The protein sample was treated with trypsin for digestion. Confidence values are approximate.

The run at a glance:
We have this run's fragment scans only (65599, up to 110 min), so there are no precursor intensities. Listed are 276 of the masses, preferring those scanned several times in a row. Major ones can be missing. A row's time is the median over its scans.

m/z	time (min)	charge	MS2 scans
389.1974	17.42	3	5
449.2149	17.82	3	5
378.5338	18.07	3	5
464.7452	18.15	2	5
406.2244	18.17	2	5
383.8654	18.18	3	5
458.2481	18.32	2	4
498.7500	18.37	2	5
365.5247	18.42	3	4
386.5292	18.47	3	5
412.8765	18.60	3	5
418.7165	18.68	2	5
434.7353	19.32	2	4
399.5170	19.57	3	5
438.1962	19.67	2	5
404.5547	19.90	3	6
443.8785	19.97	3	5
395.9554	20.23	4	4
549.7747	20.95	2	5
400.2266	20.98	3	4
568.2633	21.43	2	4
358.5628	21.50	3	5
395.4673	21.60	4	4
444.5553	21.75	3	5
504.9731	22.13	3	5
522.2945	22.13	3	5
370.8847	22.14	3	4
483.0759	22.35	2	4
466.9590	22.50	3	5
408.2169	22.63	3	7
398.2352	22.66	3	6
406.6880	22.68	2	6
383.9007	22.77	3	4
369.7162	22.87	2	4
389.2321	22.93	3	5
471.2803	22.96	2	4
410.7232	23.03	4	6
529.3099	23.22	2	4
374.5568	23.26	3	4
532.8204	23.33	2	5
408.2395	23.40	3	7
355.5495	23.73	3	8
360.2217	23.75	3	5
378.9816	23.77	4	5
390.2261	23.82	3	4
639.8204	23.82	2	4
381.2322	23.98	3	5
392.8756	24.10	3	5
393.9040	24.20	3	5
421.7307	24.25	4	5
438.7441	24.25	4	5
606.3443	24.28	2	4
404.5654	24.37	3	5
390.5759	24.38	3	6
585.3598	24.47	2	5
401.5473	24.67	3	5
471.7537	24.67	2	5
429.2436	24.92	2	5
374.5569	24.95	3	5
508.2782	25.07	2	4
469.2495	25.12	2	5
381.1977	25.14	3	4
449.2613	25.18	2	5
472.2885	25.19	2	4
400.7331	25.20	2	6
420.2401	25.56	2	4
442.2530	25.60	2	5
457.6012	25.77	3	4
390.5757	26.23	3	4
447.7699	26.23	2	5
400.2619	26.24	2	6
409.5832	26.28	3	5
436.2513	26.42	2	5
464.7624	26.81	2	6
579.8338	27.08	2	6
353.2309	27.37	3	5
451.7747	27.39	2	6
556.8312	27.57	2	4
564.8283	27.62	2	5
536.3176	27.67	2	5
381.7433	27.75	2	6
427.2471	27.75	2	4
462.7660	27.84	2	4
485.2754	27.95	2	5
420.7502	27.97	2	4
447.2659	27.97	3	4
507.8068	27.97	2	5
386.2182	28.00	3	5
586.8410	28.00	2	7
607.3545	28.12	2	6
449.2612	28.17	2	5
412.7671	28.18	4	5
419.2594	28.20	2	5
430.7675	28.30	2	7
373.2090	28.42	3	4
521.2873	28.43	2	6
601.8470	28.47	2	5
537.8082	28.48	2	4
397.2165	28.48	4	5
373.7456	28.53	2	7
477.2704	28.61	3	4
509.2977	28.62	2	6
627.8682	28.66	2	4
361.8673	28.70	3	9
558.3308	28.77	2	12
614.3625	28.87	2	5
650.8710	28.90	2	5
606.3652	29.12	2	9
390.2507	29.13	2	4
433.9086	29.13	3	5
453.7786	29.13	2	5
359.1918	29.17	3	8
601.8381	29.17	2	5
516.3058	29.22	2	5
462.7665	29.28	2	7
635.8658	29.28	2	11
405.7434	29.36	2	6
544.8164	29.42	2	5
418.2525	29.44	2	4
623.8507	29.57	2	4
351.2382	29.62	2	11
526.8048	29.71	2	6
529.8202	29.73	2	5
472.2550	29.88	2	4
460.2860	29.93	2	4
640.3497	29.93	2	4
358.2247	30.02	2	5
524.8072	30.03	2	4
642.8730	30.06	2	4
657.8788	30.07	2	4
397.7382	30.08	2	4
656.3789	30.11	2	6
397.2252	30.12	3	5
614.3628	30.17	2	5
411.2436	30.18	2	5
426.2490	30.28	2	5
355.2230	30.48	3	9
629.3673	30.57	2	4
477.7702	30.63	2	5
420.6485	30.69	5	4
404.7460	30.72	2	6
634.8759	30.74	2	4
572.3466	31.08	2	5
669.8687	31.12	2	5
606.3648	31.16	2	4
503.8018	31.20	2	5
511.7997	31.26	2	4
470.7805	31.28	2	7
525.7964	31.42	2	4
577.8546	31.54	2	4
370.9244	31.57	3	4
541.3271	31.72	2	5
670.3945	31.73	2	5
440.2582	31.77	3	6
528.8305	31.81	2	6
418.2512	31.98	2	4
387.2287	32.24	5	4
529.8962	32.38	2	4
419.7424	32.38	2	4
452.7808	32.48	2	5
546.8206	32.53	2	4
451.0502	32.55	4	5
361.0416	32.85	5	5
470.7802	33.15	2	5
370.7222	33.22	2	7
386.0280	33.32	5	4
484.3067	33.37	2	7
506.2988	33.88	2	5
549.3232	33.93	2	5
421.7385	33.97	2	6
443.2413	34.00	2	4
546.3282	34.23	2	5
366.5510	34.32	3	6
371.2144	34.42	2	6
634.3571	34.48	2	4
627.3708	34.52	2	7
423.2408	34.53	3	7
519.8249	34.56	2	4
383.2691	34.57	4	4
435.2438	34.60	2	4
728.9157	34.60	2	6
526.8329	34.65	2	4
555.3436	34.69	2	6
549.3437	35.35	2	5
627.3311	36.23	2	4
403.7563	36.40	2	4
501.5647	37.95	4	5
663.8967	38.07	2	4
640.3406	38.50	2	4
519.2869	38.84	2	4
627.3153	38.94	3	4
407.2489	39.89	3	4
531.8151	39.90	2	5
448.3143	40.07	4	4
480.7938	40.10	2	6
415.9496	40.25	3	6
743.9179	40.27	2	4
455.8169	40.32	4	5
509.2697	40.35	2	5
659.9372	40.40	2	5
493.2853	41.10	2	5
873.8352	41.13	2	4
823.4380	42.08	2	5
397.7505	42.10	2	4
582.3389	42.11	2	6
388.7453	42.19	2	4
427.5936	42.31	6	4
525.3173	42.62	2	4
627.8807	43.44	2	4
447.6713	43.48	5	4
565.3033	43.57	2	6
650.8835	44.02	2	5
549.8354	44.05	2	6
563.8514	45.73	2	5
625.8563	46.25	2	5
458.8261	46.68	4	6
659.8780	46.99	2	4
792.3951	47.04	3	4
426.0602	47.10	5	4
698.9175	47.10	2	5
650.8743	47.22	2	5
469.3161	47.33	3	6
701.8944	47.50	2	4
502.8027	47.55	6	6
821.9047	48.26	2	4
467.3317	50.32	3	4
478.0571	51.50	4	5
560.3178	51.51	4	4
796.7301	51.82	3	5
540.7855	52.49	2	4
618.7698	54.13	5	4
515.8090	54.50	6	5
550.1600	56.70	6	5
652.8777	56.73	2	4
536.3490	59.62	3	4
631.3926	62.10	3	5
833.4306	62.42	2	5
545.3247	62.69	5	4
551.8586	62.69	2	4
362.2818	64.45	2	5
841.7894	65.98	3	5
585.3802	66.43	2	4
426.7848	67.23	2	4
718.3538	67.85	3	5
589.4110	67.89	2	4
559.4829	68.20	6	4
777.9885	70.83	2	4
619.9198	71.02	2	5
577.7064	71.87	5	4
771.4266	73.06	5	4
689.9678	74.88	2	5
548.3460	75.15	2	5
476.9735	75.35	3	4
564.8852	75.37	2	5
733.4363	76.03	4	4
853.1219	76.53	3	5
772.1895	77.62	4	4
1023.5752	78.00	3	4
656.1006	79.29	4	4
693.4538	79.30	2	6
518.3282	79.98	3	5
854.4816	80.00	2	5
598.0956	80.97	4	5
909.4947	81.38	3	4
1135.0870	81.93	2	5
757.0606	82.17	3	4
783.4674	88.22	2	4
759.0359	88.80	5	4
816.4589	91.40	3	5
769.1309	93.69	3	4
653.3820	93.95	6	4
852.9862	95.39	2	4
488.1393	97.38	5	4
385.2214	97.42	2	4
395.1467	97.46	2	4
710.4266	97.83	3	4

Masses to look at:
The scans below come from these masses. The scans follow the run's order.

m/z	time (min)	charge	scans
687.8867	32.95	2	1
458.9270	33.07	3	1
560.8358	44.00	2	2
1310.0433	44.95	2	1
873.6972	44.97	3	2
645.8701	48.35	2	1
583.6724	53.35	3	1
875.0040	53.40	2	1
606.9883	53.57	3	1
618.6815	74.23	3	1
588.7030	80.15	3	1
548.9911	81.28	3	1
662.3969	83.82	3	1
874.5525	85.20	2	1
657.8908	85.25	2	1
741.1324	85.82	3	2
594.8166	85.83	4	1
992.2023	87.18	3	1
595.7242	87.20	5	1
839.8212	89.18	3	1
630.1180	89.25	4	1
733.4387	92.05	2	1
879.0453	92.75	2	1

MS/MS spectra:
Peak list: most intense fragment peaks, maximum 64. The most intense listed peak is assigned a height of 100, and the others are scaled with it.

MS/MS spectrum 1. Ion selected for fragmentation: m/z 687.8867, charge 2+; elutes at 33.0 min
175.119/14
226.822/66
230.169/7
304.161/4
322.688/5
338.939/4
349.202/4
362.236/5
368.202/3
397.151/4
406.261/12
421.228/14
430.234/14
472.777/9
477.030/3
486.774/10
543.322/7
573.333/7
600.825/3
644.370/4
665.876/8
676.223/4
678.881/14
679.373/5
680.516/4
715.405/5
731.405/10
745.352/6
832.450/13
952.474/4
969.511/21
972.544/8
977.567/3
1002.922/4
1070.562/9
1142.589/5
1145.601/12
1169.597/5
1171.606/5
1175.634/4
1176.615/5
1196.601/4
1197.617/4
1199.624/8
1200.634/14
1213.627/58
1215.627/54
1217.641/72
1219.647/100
Fragment ions:
ion	m/z
y9	969.51
y1	175.12
b6-H2O 2+	421.23
b6 2+	430.23
parent-H2O 2+	678.88
y8	832.45
b1	406.26
b7 2+	486.77
y7	731.41
b7	972.54
y5	573.33
b2	543.32
parent-NH3 2+	679.37
b4	715.41
y2	304.16
y9-NH3	952.47
b3	644.37
b9 2+	600.83
Proposed sequence: [TMTpro]-THTASGLVER
Assignment confidence: 99%

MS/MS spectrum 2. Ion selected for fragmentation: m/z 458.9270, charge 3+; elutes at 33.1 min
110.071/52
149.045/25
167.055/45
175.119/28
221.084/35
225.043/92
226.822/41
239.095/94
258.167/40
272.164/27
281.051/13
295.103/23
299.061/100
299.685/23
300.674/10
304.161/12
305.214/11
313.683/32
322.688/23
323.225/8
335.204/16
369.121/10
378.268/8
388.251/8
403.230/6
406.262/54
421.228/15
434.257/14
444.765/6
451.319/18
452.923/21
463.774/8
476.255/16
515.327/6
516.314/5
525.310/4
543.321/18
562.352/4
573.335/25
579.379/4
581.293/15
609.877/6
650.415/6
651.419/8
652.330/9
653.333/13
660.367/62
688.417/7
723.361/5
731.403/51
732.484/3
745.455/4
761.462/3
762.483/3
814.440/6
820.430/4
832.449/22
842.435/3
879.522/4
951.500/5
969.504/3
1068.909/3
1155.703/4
The same neutral mass as scan 1, at another charge and at about the same time. The peaks in common include scan 1's b1, b2, y1, y2, y5, y7, y8 and y9.
Fragment ions:
ion	m/z
y6	660.37
b1	406.26
H immonium	110.07
y7	731.40
b3-H2O 2+	313.68
y1	175.12
b2 2+	272.16
y5	573.34
b3 2+	322.69
y8	832.45
parent-H2O 3+	452.92
b2	543.32
y9-H2O 2+	476.26
b6-H2O 2+	421.23
y2	304.16
whole tag	305.21
a1	378.27
y3	403.23
a2	515.33
y8-H2O	814.44
y4	516.31
y9-H2O	951.50
b2-H2O	525.31
y9	969.50
Proposed sequence: [TMTpro]-THTASGLVER
Assignment confidence: 99%

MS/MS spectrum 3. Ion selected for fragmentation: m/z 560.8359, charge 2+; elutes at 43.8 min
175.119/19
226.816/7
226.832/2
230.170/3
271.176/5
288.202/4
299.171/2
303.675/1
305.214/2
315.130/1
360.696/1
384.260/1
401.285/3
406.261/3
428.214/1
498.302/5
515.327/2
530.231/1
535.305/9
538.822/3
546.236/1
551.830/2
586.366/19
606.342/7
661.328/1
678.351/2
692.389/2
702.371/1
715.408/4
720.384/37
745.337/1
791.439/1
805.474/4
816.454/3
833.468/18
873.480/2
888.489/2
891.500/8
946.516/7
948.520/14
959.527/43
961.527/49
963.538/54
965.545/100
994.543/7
Fragment ions:
ion	m/z
b4	720.38
y5	586.37
y1	175.12
b5	833.47
b2	535.31
b3	606.34
y4-NH3	498.30
y2-NH3	271.18
y6	715.41
a5	805.47
y2	288.20
b1	406.26
y3	401.29
a4	692.39
parent-H2O 2+	551.83
int(ANI)	299.17
whole tag	305.21
y4	515.33
int(EAN)	315.13
int(EANI)	428.21
y3-NH3	384.26
b4-H2O	702.37
Proposed sequence: [TMTpro]-TEANIIR
Assignment confidence: 95%

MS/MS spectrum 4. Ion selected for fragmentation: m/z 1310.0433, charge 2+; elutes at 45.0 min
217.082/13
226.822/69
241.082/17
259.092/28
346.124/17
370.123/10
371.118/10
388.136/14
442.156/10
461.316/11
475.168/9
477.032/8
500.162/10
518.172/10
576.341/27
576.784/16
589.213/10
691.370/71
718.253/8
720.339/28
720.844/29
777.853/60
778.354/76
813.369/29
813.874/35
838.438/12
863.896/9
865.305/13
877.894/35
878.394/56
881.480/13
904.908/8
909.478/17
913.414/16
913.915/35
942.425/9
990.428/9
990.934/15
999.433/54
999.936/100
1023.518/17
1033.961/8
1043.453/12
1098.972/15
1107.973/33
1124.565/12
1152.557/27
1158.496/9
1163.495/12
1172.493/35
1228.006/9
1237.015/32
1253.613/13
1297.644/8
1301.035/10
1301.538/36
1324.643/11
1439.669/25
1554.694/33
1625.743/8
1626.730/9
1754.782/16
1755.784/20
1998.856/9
Fragment ions:
ion	m/z
b16 2+ isotope	999.94
b11 2+ isotope	778.35
b3	691.37
b11 2+	777.85
b13 2+ isotope	878.39
b16 2+	999.43
parent-NH3 2+	1301.54
b12 2+ isotope	813.87
b13 2+	877.89
b14 2+ isotope	913.92
b11	1554.69
b12 2+	813.37
b10 2+ isotope	720.84
y2-H2O	259.09
b10 2+	720.34
b7	1152.56
b2	576.34
b10	1439.67
b13 isotope	1755.78
b5	909.48
b6	1023.52
int(SEE)	346.12
b14 2+	913.41
b13	1754.78
b18-NH3 2+	1098.97
b16-NH3 2+	990.93
y3-H2O	388.14
y8	865.31
b8	1253.61
a5	881.48
int(SE)	217.08
b4	838.44
b19-NH3 2+	1163.50
a7	1124.57
b9	1324.64
b1	461.32
parent-H2O 2+	1301.04
int(SEEE)	475.17
b20-NH3 2+	1228.01
b16-H2O 2+	990.43
b14-NH3 2+	904.91
b12	1625.74
Proposed sequence: [TMTpro]-RDDFANETADDAEAGDSEEEE
Assignment confidence: 99%

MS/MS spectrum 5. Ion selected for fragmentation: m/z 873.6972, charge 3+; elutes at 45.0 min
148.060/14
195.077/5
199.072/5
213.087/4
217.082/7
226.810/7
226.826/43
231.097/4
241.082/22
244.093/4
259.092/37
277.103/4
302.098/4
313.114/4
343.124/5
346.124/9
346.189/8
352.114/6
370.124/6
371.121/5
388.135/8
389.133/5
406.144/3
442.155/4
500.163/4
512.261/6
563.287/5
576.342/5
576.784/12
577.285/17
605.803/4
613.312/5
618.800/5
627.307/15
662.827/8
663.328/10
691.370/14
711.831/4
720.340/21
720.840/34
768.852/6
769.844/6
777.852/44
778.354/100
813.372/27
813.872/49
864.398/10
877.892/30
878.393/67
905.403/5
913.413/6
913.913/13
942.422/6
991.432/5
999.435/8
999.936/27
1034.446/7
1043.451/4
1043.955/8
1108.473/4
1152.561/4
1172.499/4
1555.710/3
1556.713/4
Same neutral mass as scan 4, in a different charge state and at about the same time. The peaks in common include that scan's b3, b7, b10 2+, b11 2+, b12 2+, b13 2+, b14 2+ and b16 2+.
Fragment ions:
ion	m/z
b12 2+ isotope	813.87
b11 2+	777.85
y2-H2O	259.09
b10 2+ isotope	720.84
b13 2+	877.89
b12 2+	813.37
b10 2+	720.34
b7 2+ isotope	577.29
b8 2+	627.31
y1	148.06
b3	691.37
b7 2+	576.78
b9 2+ isotope	663.33
int(SEE)	346.12
b9 2+	662.83
b3 2+	346.19
y3-H2O	388.14
b16 2+	999.44
b17-NH3 2+	1034.45
b6 2+	512.26
b11-H2O 2+	768.85
b14 2+	913.41
b8-NH3 2+	618.80
b2	576.34
int(GDSE)	389.13
b7	1152.56
int(AGD)	244.09
y2	277.10
b10-NH3 2+	711.83
int(ADD)	302.10
y3	406.14
Proposed sequence: [TMTpro]-RDDFANETADDAEAGDSEEEE
Assignment confidence: 99%

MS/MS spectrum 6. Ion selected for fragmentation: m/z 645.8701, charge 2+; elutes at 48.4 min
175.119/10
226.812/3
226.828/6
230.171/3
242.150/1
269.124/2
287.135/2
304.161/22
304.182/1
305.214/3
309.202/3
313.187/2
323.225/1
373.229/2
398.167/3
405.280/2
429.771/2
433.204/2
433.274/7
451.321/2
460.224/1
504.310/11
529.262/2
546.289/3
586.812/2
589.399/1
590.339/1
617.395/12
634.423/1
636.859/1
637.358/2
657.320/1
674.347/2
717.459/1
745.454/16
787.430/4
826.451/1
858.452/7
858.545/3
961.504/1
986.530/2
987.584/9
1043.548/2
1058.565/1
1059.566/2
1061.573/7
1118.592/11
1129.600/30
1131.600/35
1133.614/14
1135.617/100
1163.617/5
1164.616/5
Fragment ions:
ion	m/z
y2	304.16
b4	745.45
b3	617.40
b2	504.31
y1	175.12
b6	987.58
b1	433.27
y6	787.43
b5	858.55
y4	546.29
whole tag	305.21
y5	674.35
a1	405.28
y3	433.20
parent-NH3 2+	637.36
y4-NH3	529.26
int(ALQ)	313.19
y2-NH3	287.14
parent-H2O 2+	636.86
a3	589.40
a4	717.46
y5-NH3	657.32
Proposed sequence: [TMTpro]-QALQLEER
Assignment confidence: 99%

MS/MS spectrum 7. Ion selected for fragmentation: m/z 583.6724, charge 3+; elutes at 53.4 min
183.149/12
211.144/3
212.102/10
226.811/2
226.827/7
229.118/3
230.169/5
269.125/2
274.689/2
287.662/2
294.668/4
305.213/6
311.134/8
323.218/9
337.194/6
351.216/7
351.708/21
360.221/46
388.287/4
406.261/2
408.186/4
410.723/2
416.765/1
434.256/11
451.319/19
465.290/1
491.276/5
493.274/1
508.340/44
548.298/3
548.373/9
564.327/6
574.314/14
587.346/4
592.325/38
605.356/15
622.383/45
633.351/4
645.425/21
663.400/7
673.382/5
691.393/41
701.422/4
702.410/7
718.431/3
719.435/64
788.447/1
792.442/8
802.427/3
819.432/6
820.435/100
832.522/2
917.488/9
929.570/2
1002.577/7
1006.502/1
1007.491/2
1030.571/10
Fragment ions:
ion	m/z
b5	820.44
y4	719.44
y4 2+	360.22
y3	622.38
y2	508.34
b4	691.39
b3	592.33
y4-NH3 2+	351.71
y1	451.32
y3-NH3	605.36
b3-H2O	574.31
int(PL-CO)	183.15
b1	434.26
b7	1030.57
int(PN)	212.10
b6	917.49
a5	792.44
a7	1002.58
a4	663.40
y4-NH3	702.41
whole tag	305.21
a3	564.33
b4-H2O	673.38
b2	491.28
y4-H2O	701.42
int(PL)	211.14
int(VE)	229.12
b5-H2O	802.43
y5	832.52
int(PNG)	269.13
y6	929.57
a1	406.26
y6 2+	465.29
y5 2+	416.77
Proposed sequence: [TMTpro]-EGTVEPLPNGK[TMTpro]
Assignment confidence: 99%

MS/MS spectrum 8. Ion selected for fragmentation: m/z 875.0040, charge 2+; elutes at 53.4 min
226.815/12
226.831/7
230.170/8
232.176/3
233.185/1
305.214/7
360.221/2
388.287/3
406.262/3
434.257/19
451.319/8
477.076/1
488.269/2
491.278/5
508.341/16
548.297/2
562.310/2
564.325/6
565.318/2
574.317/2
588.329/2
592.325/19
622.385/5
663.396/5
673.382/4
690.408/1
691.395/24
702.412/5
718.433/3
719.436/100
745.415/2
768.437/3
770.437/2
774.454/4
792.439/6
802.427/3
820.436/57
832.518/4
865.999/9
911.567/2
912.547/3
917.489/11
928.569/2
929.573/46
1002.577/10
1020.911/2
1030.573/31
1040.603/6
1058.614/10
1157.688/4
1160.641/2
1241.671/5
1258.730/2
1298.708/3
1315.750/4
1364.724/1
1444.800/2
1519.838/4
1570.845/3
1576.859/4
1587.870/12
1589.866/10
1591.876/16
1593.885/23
The same neutral mass as scan 7, in a different charge state and at about the same time. Shared peaks include that scan's b6, b7, y1, y2, y3, y4, y5 and y6.
Fragment ions:
ion	m/z
y4	719.44
b5	820.44
y6	929.57
b7	1030.57
b4	691.40
b3	592.33
b1	434.26
y2	508.34
b6	917.49
a7	1002.58
y7	1058.61
parent-H2O 2+	866.00
y1	451.32
whole tag	305.21
y7-H2O	1040.60
a3	564.33
a5	792.44
a4	663.40
b2	491.28
y3	622.39
y4-NH3	702.41
b9	1241.67
y10	1315.75
b4-H2O	673.38
y5	832.52
y8	1157.69
a1	406.26
y6-NH3	912.55
b5-H2O	802.43
b3-H2O	574.32
y9	1258.73
Proposed sequence: [TMTpro]-EGTVEPLPNGK[TMTpro]
Assignment confidence: 99%

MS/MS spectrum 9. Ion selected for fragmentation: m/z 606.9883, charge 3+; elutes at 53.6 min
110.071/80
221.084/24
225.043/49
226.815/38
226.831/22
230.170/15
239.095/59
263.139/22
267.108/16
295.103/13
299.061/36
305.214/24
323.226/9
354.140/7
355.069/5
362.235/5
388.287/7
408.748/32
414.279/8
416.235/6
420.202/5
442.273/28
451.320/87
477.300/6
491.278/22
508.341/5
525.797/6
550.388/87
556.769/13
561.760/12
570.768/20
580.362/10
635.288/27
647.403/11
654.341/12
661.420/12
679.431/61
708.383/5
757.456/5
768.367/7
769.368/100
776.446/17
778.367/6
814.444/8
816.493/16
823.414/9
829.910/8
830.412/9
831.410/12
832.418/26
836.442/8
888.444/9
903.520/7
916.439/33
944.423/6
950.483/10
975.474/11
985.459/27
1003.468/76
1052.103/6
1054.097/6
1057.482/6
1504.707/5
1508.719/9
Fragment ions:
ion	m/z
b4	769.37
y1	451.32
y2	550.39
H immonium	110.07
b6	1003.47
y3	679.43
b5	916.44
y4 2+	408.75
b6-H2O	985.46
b8 2+	635.29
whole tag	305.21
b2	491.28
b7 2+	570.77
int(HE)	267.11
y4	816.49
b7-H2O 2+	561.76
y3-H2O	661.42
b3	654.34
a6	975.47
a5	888.44
y5	903.52
int(SHE)	354.14
y6 2+	525.80
b1	362.24
Proposed sequence: [TMTpro]-GEYDFSHEVK[TMTpro]
Assignment confidence: 99%

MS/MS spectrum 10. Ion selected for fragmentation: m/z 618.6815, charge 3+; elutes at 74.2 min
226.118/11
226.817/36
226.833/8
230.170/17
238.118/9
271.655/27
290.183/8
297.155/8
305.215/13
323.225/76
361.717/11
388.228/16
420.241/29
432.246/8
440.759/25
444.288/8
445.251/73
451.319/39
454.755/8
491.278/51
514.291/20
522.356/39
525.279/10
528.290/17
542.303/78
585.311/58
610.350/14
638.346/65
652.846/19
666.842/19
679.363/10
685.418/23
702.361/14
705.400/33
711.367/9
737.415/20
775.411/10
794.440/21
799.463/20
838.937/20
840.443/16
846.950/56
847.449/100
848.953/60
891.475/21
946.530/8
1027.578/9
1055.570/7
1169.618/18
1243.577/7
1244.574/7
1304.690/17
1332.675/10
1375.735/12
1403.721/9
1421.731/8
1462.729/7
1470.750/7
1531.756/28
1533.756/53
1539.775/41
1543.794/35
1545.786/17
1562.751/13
Fragment ions:
ion	m/z
b6 2+	585.31
y1	451.32
y2	522.36
b3-NH3	705.40
y3	685.42
b4-NH3	891.48
y4	799.46
b7 2+	666.84
b6	1169.62
b5 2+	528.29
a7	1304.69
b8 2+	702.36
whole tag	305.22
b3 2+	361.72
b7	1332.68
a5	1027.58
b8	1403.72
b4 2+	454.76
y5	946.53
b5	1055.57
Proposed sequence: [TMTpro]-RFNWFNYAK[TMTpro]
Assignment confidence: 99%

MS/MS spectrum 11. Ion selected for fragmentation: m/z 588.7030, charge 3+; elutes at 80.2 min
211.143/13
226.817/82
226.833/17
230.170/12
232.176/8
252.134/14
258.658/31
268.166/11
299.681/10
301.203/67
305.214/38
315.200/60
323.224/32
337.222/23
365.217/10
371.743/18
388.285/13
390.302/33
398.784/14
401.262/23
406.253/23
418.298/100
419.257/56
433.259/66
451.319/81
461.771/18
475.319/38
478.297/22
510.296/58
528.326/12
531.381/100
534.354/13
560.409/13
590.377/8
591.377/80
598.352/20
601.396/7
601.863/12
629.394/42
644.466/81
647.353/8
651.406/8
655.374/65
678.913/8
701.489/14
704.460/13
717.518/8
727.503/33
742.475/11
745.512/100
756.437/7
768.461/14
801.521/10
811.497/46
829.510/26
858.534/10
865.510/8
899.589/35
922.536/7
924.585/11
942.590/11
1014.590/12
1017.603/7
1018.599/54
Fragment ions:
ion	m/z
b2	531.38
b1	418.30
b4	745.51
b3	644.47
y1	451.32
y3-CH4SO	591.38
y5 2+	433.26
y3	655.37
y7 2+	510.30
whole tag	305.21
b6	899.59
a1	390.30
b4-H2O	727.50
y5-CH4SO 2+	401.26
y7-CH4SO 2+	478.30
y2	598.35
y6 2+	461.77
int(PGP)	252.13
y4	768.46
y4-CH4SO	704.46
int(PL)	211.14
y2-CH4SO	534.35
int(GPL)	268.17
y2 2+	299.68
y6-CH4SO	858.53
int(PGPL)	365.22
a4	717.52
y5	865.51
y6	922.54
Proposed sequence: [TMTpro]-IILTPGPLGM[Oxidation]K[TMTpro]
Assignment confidence: 99%

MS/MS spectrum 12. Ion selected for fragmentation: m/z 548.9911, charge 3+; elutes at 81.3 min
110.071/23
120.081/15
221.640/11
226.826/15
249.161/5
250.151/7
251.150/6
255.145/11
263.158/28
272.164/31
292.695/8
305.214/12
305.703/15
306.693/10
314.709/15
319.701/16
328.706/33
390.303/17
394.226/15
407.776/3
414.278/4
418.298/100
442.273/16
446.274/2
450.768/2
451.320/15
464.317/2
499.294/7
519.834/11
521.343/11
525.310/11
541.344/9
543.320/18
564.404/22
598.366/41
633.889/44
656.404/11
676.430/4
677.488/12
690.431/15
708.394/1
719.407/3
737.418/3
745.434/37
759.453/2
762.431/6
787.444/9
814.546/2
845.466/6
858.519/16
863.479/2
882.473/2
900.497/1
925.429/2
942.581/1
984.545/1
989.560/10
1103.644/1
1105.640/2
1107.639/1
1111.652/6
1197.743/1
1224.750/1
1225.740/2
Fragment ions:
ion	m/z
y6	598.37
y7	745.43
b3 2+	328.71
b2 2+	272.16
b2-H2O 2+	263.16
H immonium	110.07
b2	543.32
y8	858.52
b3-H2O 2+	319.70
b1	442.27
b4 2+	394.23
F immonium	120.08
whole tag	305.21
y2-NH3	255.15
b3	656.40
b1 2+	221.64
b2-H2O	525.31
y9	989.56
y5	541.34
b4	787.44
a1	414.28
b5 2+	450.77
a4	759.45
Proposed sequence: [TMTpro]-HTLMLFGGIVPR
Assignment confidence: 99%

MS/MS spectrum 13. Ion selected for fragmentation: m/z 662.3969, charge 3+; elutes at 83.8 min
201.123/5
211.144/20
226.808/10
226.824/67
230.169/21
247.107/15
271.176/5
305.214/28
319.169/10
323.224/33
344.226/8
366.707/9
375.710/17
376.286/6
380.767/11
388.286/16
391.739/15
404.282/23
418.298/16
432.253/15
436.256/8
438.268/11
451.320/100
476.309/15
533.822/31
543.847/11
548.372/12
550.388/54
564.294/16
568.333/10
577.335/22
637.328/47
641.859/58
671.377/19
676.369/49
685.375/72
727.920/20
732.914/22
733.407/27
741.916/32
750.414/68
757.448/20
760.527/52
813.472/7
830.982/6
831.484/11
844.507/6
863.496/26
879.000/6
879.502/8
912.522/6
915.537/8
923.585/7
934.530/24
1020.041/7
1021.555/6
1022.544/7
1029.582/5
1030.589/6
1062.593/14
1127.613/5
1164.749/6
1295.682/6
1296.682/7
Fragment ions:
ion	m/z
y1	451.32
b4	750.41
y2	550.39
y4	760.53
b3	637.33
whole tag	305.21
b5	863.50
b6	934.53
b7	1062.59
y4 2+	380.77
b1	436.26
y5	923.59
Proposed sequence: [TMTpro]-MNSLIAQYPLVK[TMTpro]
Assignment confidence: 99%

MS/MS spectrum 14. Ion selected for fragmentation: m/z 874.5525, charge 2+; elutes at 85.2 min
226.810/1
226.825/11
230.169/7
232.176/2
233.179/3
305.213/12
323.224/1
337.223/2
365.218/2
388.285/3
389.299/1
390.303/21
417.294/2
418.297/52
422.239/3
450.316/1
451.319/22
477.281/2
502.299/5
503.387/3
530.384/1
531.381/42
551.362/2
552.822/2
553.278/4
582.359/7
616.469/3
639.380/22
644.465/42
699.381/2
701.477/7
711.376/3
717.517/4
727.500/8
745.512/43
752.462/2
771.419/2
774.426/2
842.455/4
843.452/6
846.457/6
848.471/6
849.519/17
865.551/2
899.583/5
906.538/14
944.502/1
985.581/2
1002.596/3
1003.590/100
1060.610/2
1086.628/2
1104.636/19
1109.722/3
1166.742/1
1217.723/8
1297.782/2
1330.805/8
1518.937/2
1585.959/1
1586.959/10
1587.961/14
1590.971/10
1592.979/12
Against scan 11, this peptide measures about 16.00 Da lighter. Shared peaks include that scan's b1, b2, b3, b4, b6 and y1. Shifted by that mass: scan 11's y2 to 582.36, y3 to 639.38, y4 to 752.46, y5 to 849.52, y6 to 906.54.
Fragment ions:
ion	m/z
y7	1003.59
b1	418.30
b4	745.51
b3	644.47
b2	531.38
y3	639.38
y1	451.32
a1	390.30
y8	1104.64
y5	849.52
y6	906.54
whole tag	305.21
b4-H2O	727.50
y10	1330.81
y9	1217.72
y2	582.36
y7 2+	502.30
b6	899.58
a4	717.52
int(PGPLGM)	553.28
b8	1109.72
a3	616.47
a2	503.39
int(PGPLG)	422.24
y8-H2O	1086.63
b10	1297.78
parent-H2O 2+	865.55
y4	752.46
int(PGPL)	365.22
y8 2+	552.82
b9	1166.74
Proposed sequence: [TMTpro]-IILTPGPLGMK[TMTpro]
Assignment confidence: 99%

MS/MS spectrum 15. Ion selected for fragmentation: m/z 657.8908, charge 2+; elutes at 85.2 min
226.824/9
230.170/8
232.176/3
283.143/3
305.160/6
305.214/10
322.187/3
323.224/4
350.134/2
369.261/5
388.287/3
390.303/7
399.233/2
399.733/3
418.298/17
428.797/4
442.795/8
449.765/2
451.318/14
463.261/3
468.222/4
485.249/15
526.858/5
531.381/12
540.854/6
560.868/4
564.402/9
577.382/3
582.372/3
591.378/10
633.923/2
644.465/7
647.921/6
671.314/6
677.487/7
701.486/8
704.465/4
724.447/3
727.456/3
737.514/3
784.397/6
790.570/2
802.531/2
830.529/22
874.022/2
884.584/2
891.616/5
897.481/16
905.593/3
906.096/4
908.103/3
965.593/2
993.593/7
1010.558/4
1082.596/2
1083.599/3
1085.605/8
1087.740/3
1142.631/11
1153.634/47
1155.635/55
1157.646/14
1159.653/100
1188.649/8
Fragment ions:
ion	m/z
b5	830.53
b1	418.30
y7	897.48
y3	485.25
b2	531.38
whole tag	305.21
b4	701.49
b3	644.47
b6	993.59
a1	390.30
y5	671.31
y2-NH3	305.16
y6	784.40
y3-NH3	468.22
y2	322.19
int(GEY)	350.13
a5	802.53
a6	965.59
Proposed sequence: [TMTpro]-ILLGEYFR
Assignment confidence: 99%
Probable co-eluting peptide: [TMTpro]-K[TMTpro]FPVTILLK[TMTpro]/3 at m/z 657.78, with y1 451.32, y2 564.40, y3 677.49, y4 790.57, b2 884.58, y5 891.62, y7 1087.74

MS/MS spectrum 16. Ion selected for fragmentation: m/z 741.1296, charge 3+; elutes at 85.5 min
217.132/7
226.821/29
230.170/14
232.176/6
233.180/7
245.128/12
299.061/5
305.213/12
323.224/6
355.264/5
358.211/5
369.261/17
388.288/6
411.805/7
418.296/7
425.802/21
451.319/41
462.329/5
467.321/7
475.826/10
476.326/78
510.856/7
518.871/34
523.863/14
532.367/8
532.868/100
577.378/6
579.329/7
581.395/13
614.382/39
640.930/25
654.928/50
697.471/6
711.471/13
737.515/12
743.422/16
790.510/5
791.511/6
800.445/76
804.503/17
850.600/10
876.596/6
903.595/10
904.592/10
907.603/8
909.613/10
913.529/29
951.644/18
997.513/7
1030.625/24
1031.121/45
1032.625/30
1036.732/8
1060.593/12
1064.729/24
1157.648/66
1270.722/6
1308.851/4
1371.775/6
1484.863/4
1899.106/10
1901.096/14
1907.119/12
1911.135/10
Fragment ions:
ion	m/z
b4 2+	532.87
b3 2+	476.33
y4	800.45
y7	1157.65
b6 2+	654.93
y1	451.32
y2	614.38
y5	913.53
b4	1064.73
b2 2+	425.80
b3	951.64
b1 2+	369.26
b9 2+	804.50
y3	743.42
b4-H2O 2+	523.86
b5 2+	581.40
b7 2+	711.47
whole tag	305.21
int(PF)	245.13
b1	737.52
y6	1060.59
b2	850.60
a4	1036.73
b3-H2O 2+	467.32
y7 2+	579.33
int(PF-CO)	217.13
y8	1270.72
y9	1371.78
int(LPF)	358.21
b6	1308.85
y10	1484.86
Proposed sequence: [TMTpro]-K[TMTpro]ITLPFLGEYK[TMTpro]
Assignment confidence: 99%

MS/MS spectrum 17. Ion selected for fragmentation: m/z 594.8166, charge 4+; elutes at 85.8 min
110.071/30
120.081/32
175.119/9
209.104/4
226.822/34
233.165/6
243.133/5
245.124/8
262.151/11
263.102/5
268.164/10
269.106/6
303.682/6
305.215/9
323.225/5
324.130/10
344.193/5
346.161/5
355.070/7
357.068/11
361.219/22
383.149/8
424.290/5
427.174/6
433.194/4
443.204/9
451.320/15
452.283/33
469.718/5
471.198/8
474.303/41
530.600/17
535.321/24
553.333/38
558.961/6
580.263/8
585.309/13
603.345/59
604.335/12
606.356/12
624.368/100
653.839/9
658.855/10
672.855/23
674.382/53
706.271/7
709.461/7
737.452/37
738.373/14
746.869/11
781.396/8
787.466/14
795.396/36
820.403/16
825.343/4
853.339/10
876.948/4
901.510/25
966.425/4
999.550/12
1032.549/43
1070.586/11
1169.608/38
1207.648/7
Fragment ions:
ion	m/z
b3	624.37
y5	603.35
y6	674.38
y9	1032.55
y4	474.30
y10	1169.61
b2	553.33
b4	737.45
b11 2+	795.40
b1	452.28
F immonium	120.08
H immonium	110.07
y8	901.51
b2-H2O	535.32
b9 2+	672.86
y3	361.22
b11 3+	530.60
y14 2+	820.40
y7	787.47
b10 2+	738.37
y10 2+	585.31
b3-H2O	606.36
b6	999.55
y13 2+	746.87
y2	262.15
b7	1070.59
int(DAH)	324.13
whole tag	305.22
y1	175.12
y11 2+	653.84
int(HMN)	383.15
int(FDAH)	471.20
y2-NH3	245.12
b8	1207.65
a4	709.46
int(HM)	269.11
int(FD)	263.10
int(AHH)	346.16
int(EL)	243.13
y3-NH3	344.19
a1	424.29
y15 2+	876.95
int(AH)	209.10
Proposed sequence: [TMTpro]-FTALFDAHHMNIAELVSR
Assignment confidence: 99%

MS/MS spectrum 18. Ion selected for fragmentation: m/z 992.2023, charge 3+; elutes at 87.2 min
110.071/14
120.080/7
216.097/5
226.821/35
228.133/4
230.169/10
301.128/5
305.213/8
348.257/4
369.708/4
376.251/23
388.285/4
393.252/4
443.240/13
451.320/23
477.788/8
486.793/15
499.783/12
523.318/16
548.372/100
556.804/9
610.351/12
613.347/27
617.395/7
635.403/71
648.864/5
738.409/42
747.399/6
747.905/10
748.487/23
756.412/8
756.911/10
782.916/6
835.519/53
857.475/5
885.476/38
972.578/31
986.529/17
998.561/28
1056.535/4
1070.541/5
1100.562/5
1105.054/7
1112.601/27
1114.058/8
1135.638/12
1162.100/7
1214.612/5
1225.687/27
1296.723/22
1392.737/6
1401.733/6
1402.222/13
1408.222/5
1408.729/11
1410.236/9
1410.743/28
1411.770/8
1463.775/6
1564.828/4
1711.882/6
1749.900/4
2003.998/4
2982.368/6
Fragment ions:
ion	m/z
y2	548.37
y3	635.40
y5	835.52
b4	738.41
b5	885.48
y6	972.58
b6	998.56
b8	1225.69
b7	1112.60
y1	451.32
b1	376.25
y4	748.49
b9	1296.72
parent-NH3 3+	986.53
b2	523.32
y6 2+	486.79
H immonium	110.07
b3	610.35
y7	1135.64
b17 2+	1114.06
y6-H2O 2+	477.79
whole tag	305.21
F immonium	120.08
y3-H2O	617.40
b17-H2O 2+	1105.05
y11 2+	782.92
b13	1711.88
y10	1463.78
y9	1392.74
b16 2+	1070.54
int(SQ)	216.10
int(YH)	301.13
a1	348.26
y13	1749.90
int(LN)	228.13
y11	1564.83
Proposed sequence: [TMTpro]-AFSQFLNLANTAEQYHSISPK[TMTpro]
Assignment confidence: 99%

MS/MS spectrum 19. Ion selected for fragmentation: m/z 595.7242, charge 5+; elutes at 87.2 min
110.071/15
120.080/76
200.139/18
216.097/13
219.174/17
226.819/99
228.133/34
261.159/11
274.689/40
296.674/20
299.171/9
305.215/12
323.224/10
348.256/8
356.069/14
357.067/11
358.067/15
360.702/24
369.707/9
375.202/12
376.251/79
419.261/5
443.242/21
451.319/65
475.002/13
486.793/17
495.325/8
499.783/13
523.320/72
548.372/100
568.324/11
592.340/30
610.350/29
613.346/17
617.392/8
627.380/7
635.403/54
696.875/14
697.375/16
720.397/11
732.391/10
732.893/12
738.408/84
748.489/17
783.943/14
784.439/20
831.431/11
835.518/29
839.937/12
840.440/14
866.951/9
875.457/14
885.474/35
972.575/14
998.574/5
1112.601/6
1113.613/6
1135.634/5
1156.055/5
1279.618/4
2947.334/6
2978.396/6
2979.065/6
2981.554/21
Same neutral mass as scan 18, in a different charge state and at about the same time. The peaks in common include that scan's y1, y2, y3, y4, y5, y6, y6 2+ and y7.
Fragment ions:
ion	m/z
y2	548.37
b4	738.41
b1	376.25
F immonium	120.08
b2	523.32
y1	451.32
y3	635.40
y2 2+	274.69
b5	885.47
int(LN)	228.13
b3-H2O	592.34
y5	835.52
b3	610.35
int(LN-CO)	200.14
y4	748.49
y6 2+	486.79
y16 3+	697.38
H immonium	110.07
y13 2+	875.46
y9 2+	696.88
y6	972.58
y12 2+ isotope	840.44
int(SQ)	216.10
whole tag	305.22
y10 2+ isotope	732.89
y12 2+	839.94
int(FLN)	375.20
int(FL)	261.16
y12-NH3 2+	831.43
b4-H2O	720.40
y7 2+	568.32
y10 2+	732.39
y13-NH3 2+	866.95
int(NLA)	299.17
y3-H2O	617.39
a2	495.33
a1	348.26
b7 isotope	1113.61
b7	1112.60
y7	1135.63
Proposed sequence: [TMTpro]-AFSQFLNLANTAEQYHSISPK[TMTpro]
Assignment confidence: 99%

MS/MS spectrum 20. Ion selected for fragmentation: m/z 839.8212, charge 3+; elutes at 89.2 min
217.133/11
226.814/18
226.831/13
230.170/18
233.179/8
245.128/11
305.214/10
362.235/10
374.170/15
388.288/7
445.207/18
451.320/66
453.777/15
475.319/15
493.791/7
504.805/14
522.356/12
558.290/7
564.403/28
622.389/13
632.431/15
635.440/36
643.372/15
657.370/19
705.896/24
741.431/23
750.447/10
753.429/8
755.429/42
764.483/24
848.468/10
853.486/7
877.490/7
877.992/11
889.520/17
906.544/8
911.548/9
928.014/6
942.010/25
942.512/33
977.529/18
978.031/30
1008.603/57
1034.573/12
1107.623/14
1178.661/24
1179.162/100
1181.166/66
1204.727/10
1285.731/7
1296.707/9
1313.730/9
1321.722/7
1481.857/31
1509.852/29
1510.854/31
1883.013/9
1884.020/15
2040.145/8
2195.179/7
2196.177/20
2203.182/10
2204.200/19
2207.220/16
Fragment ions:
ion	m/z
y1	451.32
y6	1008.60
b10 2+	755.43
y3	635.44
b13 2+ isotope	942.51
a10	1481.86
b10 isotope	1510.85
b14 2+ isotope	978.03
b10	1509.85
y2	564.40
b13 2+	942.01
y4	764.48
b9 2+	705.90
b8 2+	657.37
int(PFEA)	445.21
b14 2+	977.53
b5-NH3	889.52
b5 2+	453.78
b2	475.32
int(PFE)	374.17
b13 isotope	1884.02
y6 2+	504.81
b3	622.39
b12 2+ isotope	877.99
int(FP)	245.13
int(FP-CO)	217.13
y8	1204.73
whole tag	305.21
b1	362.24
b4	750.45
y5	911.55
b13	1883.01
b8-NH3	1296.71
b8	1313.73
b5	906.54
b6-NH3 2+	493.79
a8	1285.73
b12 2+	877.49
int(PFEAL)	558.29
Proposed sequence: [TMTpro]-GIFQRPYFPVPFEALK[TMTpro]
Assignment confidence: 99%

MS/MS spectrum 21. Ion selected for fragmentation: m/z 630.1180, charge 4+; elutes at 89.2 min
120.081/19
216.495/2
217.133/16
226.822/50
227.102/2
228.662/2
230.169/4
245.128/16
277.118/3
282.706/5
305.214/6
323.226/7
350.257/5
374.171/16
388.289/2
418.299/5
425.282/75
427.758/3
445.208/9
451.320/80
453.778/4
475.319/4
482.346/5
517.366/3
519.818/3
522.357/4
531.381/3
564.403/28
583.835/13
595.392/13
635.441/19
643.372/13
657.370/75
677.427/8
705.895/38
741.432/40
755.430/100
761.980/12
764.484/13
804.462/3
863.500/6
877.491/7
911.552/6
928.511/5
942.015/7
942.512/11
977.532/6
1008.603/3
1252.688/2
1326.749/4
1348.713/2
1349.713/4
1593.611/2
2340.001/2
Same neutral mass as scan 20, in a different charge state and at about the same time. Shared peaks include that scan's b13 2+, b14 2+, y1, y2, y3, y4, y5 and y6.
Fragment ions:
ion	m/z
b10 2+	755.43
y1	451.32
b8 2+	657.37
b9 2+	705.90
y2	564.40
F immonium	120.08
y3	635.44
int(FP)	245.13
int(PFE)	374.17
int(FP-CO)	217.13
b7 2+	583.84
y4	764.48
b13 2+ isotope	942.51
int(PFEA)	445.21
b13 2+	942.02
b12 2+	877.49
b14 2+	977.53
y5	911.55
whole tag	305.21
y2 2+	282.71
b2	475.32
b5 2+	453.78
int(FE)	277.12
y6	1008.60
Proposed sequence: [TMTpro]-GIFQRPYFPVPFEALK[TMTpro]
Assignment confidence: 98%

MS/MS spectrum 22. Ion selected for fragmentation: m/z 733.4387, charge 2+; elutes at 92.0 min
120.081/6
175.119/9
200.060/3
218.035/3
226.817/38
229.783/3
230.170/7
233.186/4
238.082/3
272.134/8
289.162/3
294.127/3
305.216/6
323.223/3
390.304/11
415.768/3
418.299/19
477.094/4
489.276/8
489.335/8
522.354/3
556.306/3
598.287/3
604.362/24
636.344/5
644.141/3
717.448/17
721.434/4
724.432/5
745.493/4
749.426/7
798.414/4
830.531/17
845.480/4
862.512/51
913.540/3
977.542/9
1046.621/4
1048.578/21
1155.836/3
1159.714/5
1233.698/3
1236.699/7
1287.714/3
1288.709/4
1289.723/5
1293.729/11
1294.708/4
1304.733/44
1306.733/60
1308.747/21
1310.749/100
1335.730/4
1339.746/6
Fragment ions:
ion	m/z
y7	862.51
b3	604.36
y9	1048.58
b1	418.30
b5	830.53
b4	717.45
a1	390.30
y1	175.12
y8	977.54
y2-NH3	272.13
b2	489.34
y4	489.28
y6	749.43
whole tag	305.22
F immonium	120.08
b8-H2O	1159.71
y5	636.34
parent-H2O 2+	724.43
y7-NH3	845.48
b7-H2O	1046.62
y2	289.16
Proposed sequence: [TMTpro]-IADLLFSLNR
Assignment confidence: 99%

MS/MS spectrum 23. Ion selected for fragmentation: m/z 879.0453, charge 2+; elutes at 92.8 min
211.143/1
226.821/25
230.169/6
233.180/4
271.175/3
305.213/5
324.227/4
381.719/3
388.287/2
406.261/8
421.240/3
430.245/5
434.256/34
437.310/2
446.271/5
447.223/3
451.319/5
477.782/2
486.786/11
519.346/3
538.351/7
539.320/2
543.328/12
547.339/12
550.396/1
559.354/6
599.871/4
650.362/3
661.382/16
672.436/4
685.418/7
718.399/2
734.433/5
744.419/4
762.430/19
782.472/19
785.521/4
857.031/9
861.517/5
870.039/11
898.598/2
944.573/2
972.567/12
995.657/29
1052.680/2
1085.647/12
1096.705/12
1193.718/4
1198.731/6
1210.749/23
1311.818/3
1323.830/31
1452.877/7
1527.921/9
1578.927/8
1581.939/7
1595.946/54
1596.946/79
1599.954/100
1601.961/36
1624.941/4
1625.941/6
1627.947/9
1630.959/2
Fragment ions:
ion	m/z
b1	434.26
y12	1323.83
y9	995.66
y11	1210.75
b4	762.43
b3	661.38
b2	547.34
y10	1096.71
b7	1085.65
b6	972.57
parent-H2O 2+	870.04
a1	406.26
b8	1198.73
y5	559.35
whole tag	305.21
a4	734.43
y4	446.27
y7	785.52
int(PIL)	324.23
y11-NH3	1193.72
b4-H2O	744.42
y6	672.44
a2	519.35
y2-NH3	271.18
b9	1311.82
y8	898.60
int(PILI)	437.31
a6	944.57
int(PILIL)	550.40
Proposed sequence: [TMTpro]-EINTPILILSALR
Assignment confidence: 99%

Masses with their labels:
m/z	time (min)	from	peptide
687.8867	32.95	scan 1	[TMTpro]-THTASGLVER
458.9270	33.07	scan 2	[TMTpro]-THTASGLVER
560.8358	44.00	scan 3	[TMTpro]-TEANIIR
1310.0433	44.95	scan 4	[TMTpro]-RDDFANETADDAEAGDSEEEE
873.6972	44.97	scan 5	[TMTpro]-RDDFANETADDAEAGDSEEEE
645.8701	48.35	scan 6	[TMTpro]-QALQLEER
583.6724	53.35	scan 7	[TMTpro]-EGTVEPLPNGK[TMTpro]
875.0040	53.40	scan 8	[TMTpro]-EGTVEPLPNGK[TMTpro]
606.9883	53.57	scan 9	[TMTpro]-GEYDFSHEVK[TMTpro]
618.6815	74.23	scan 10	[TMTpro]-RFNWFNYAK[TMTpro]
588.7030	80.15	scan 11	[TMTpro]-IILTPGPLGM[Oxidation]K[TMTpro]
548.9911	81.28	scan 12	[TMTpro]-HTLMLFGGIVPR
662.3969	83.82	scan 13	[TMTpro]-MNSLIAQYPLVK[TMTpro]
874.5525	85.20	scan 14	[TMTpro]-IILTPGPLGMK[TMTpro]
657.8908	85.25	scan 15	[TMTpro]-ILLGEYFR
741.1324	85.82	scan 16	[TMTpro]-K[TMTpro]ITLPFLGEYK[TMTpro]
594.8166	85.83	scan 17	[TMTpro]-FTALFDAHHMNIAELVSR
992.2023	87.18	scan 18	[TMTpro]-AFSQFLNLANTAEQYHSISPK[TMTpro]
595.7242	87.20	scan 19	[TMTpro]-AFSQFLNLANTAEQYHSISPK[TMTpro]
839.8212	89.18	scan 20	[TMTpro]-GIFQRPYFPVPFEALK[TMTpro]
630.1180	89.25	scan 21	[TMTpro]-GIFQRPYFPVPFEALK[TMTpro]
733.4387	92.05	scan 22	[TMTpro]-IADLLFSLNR
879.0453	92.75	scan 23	[TMTpro]-EINTPILILSALR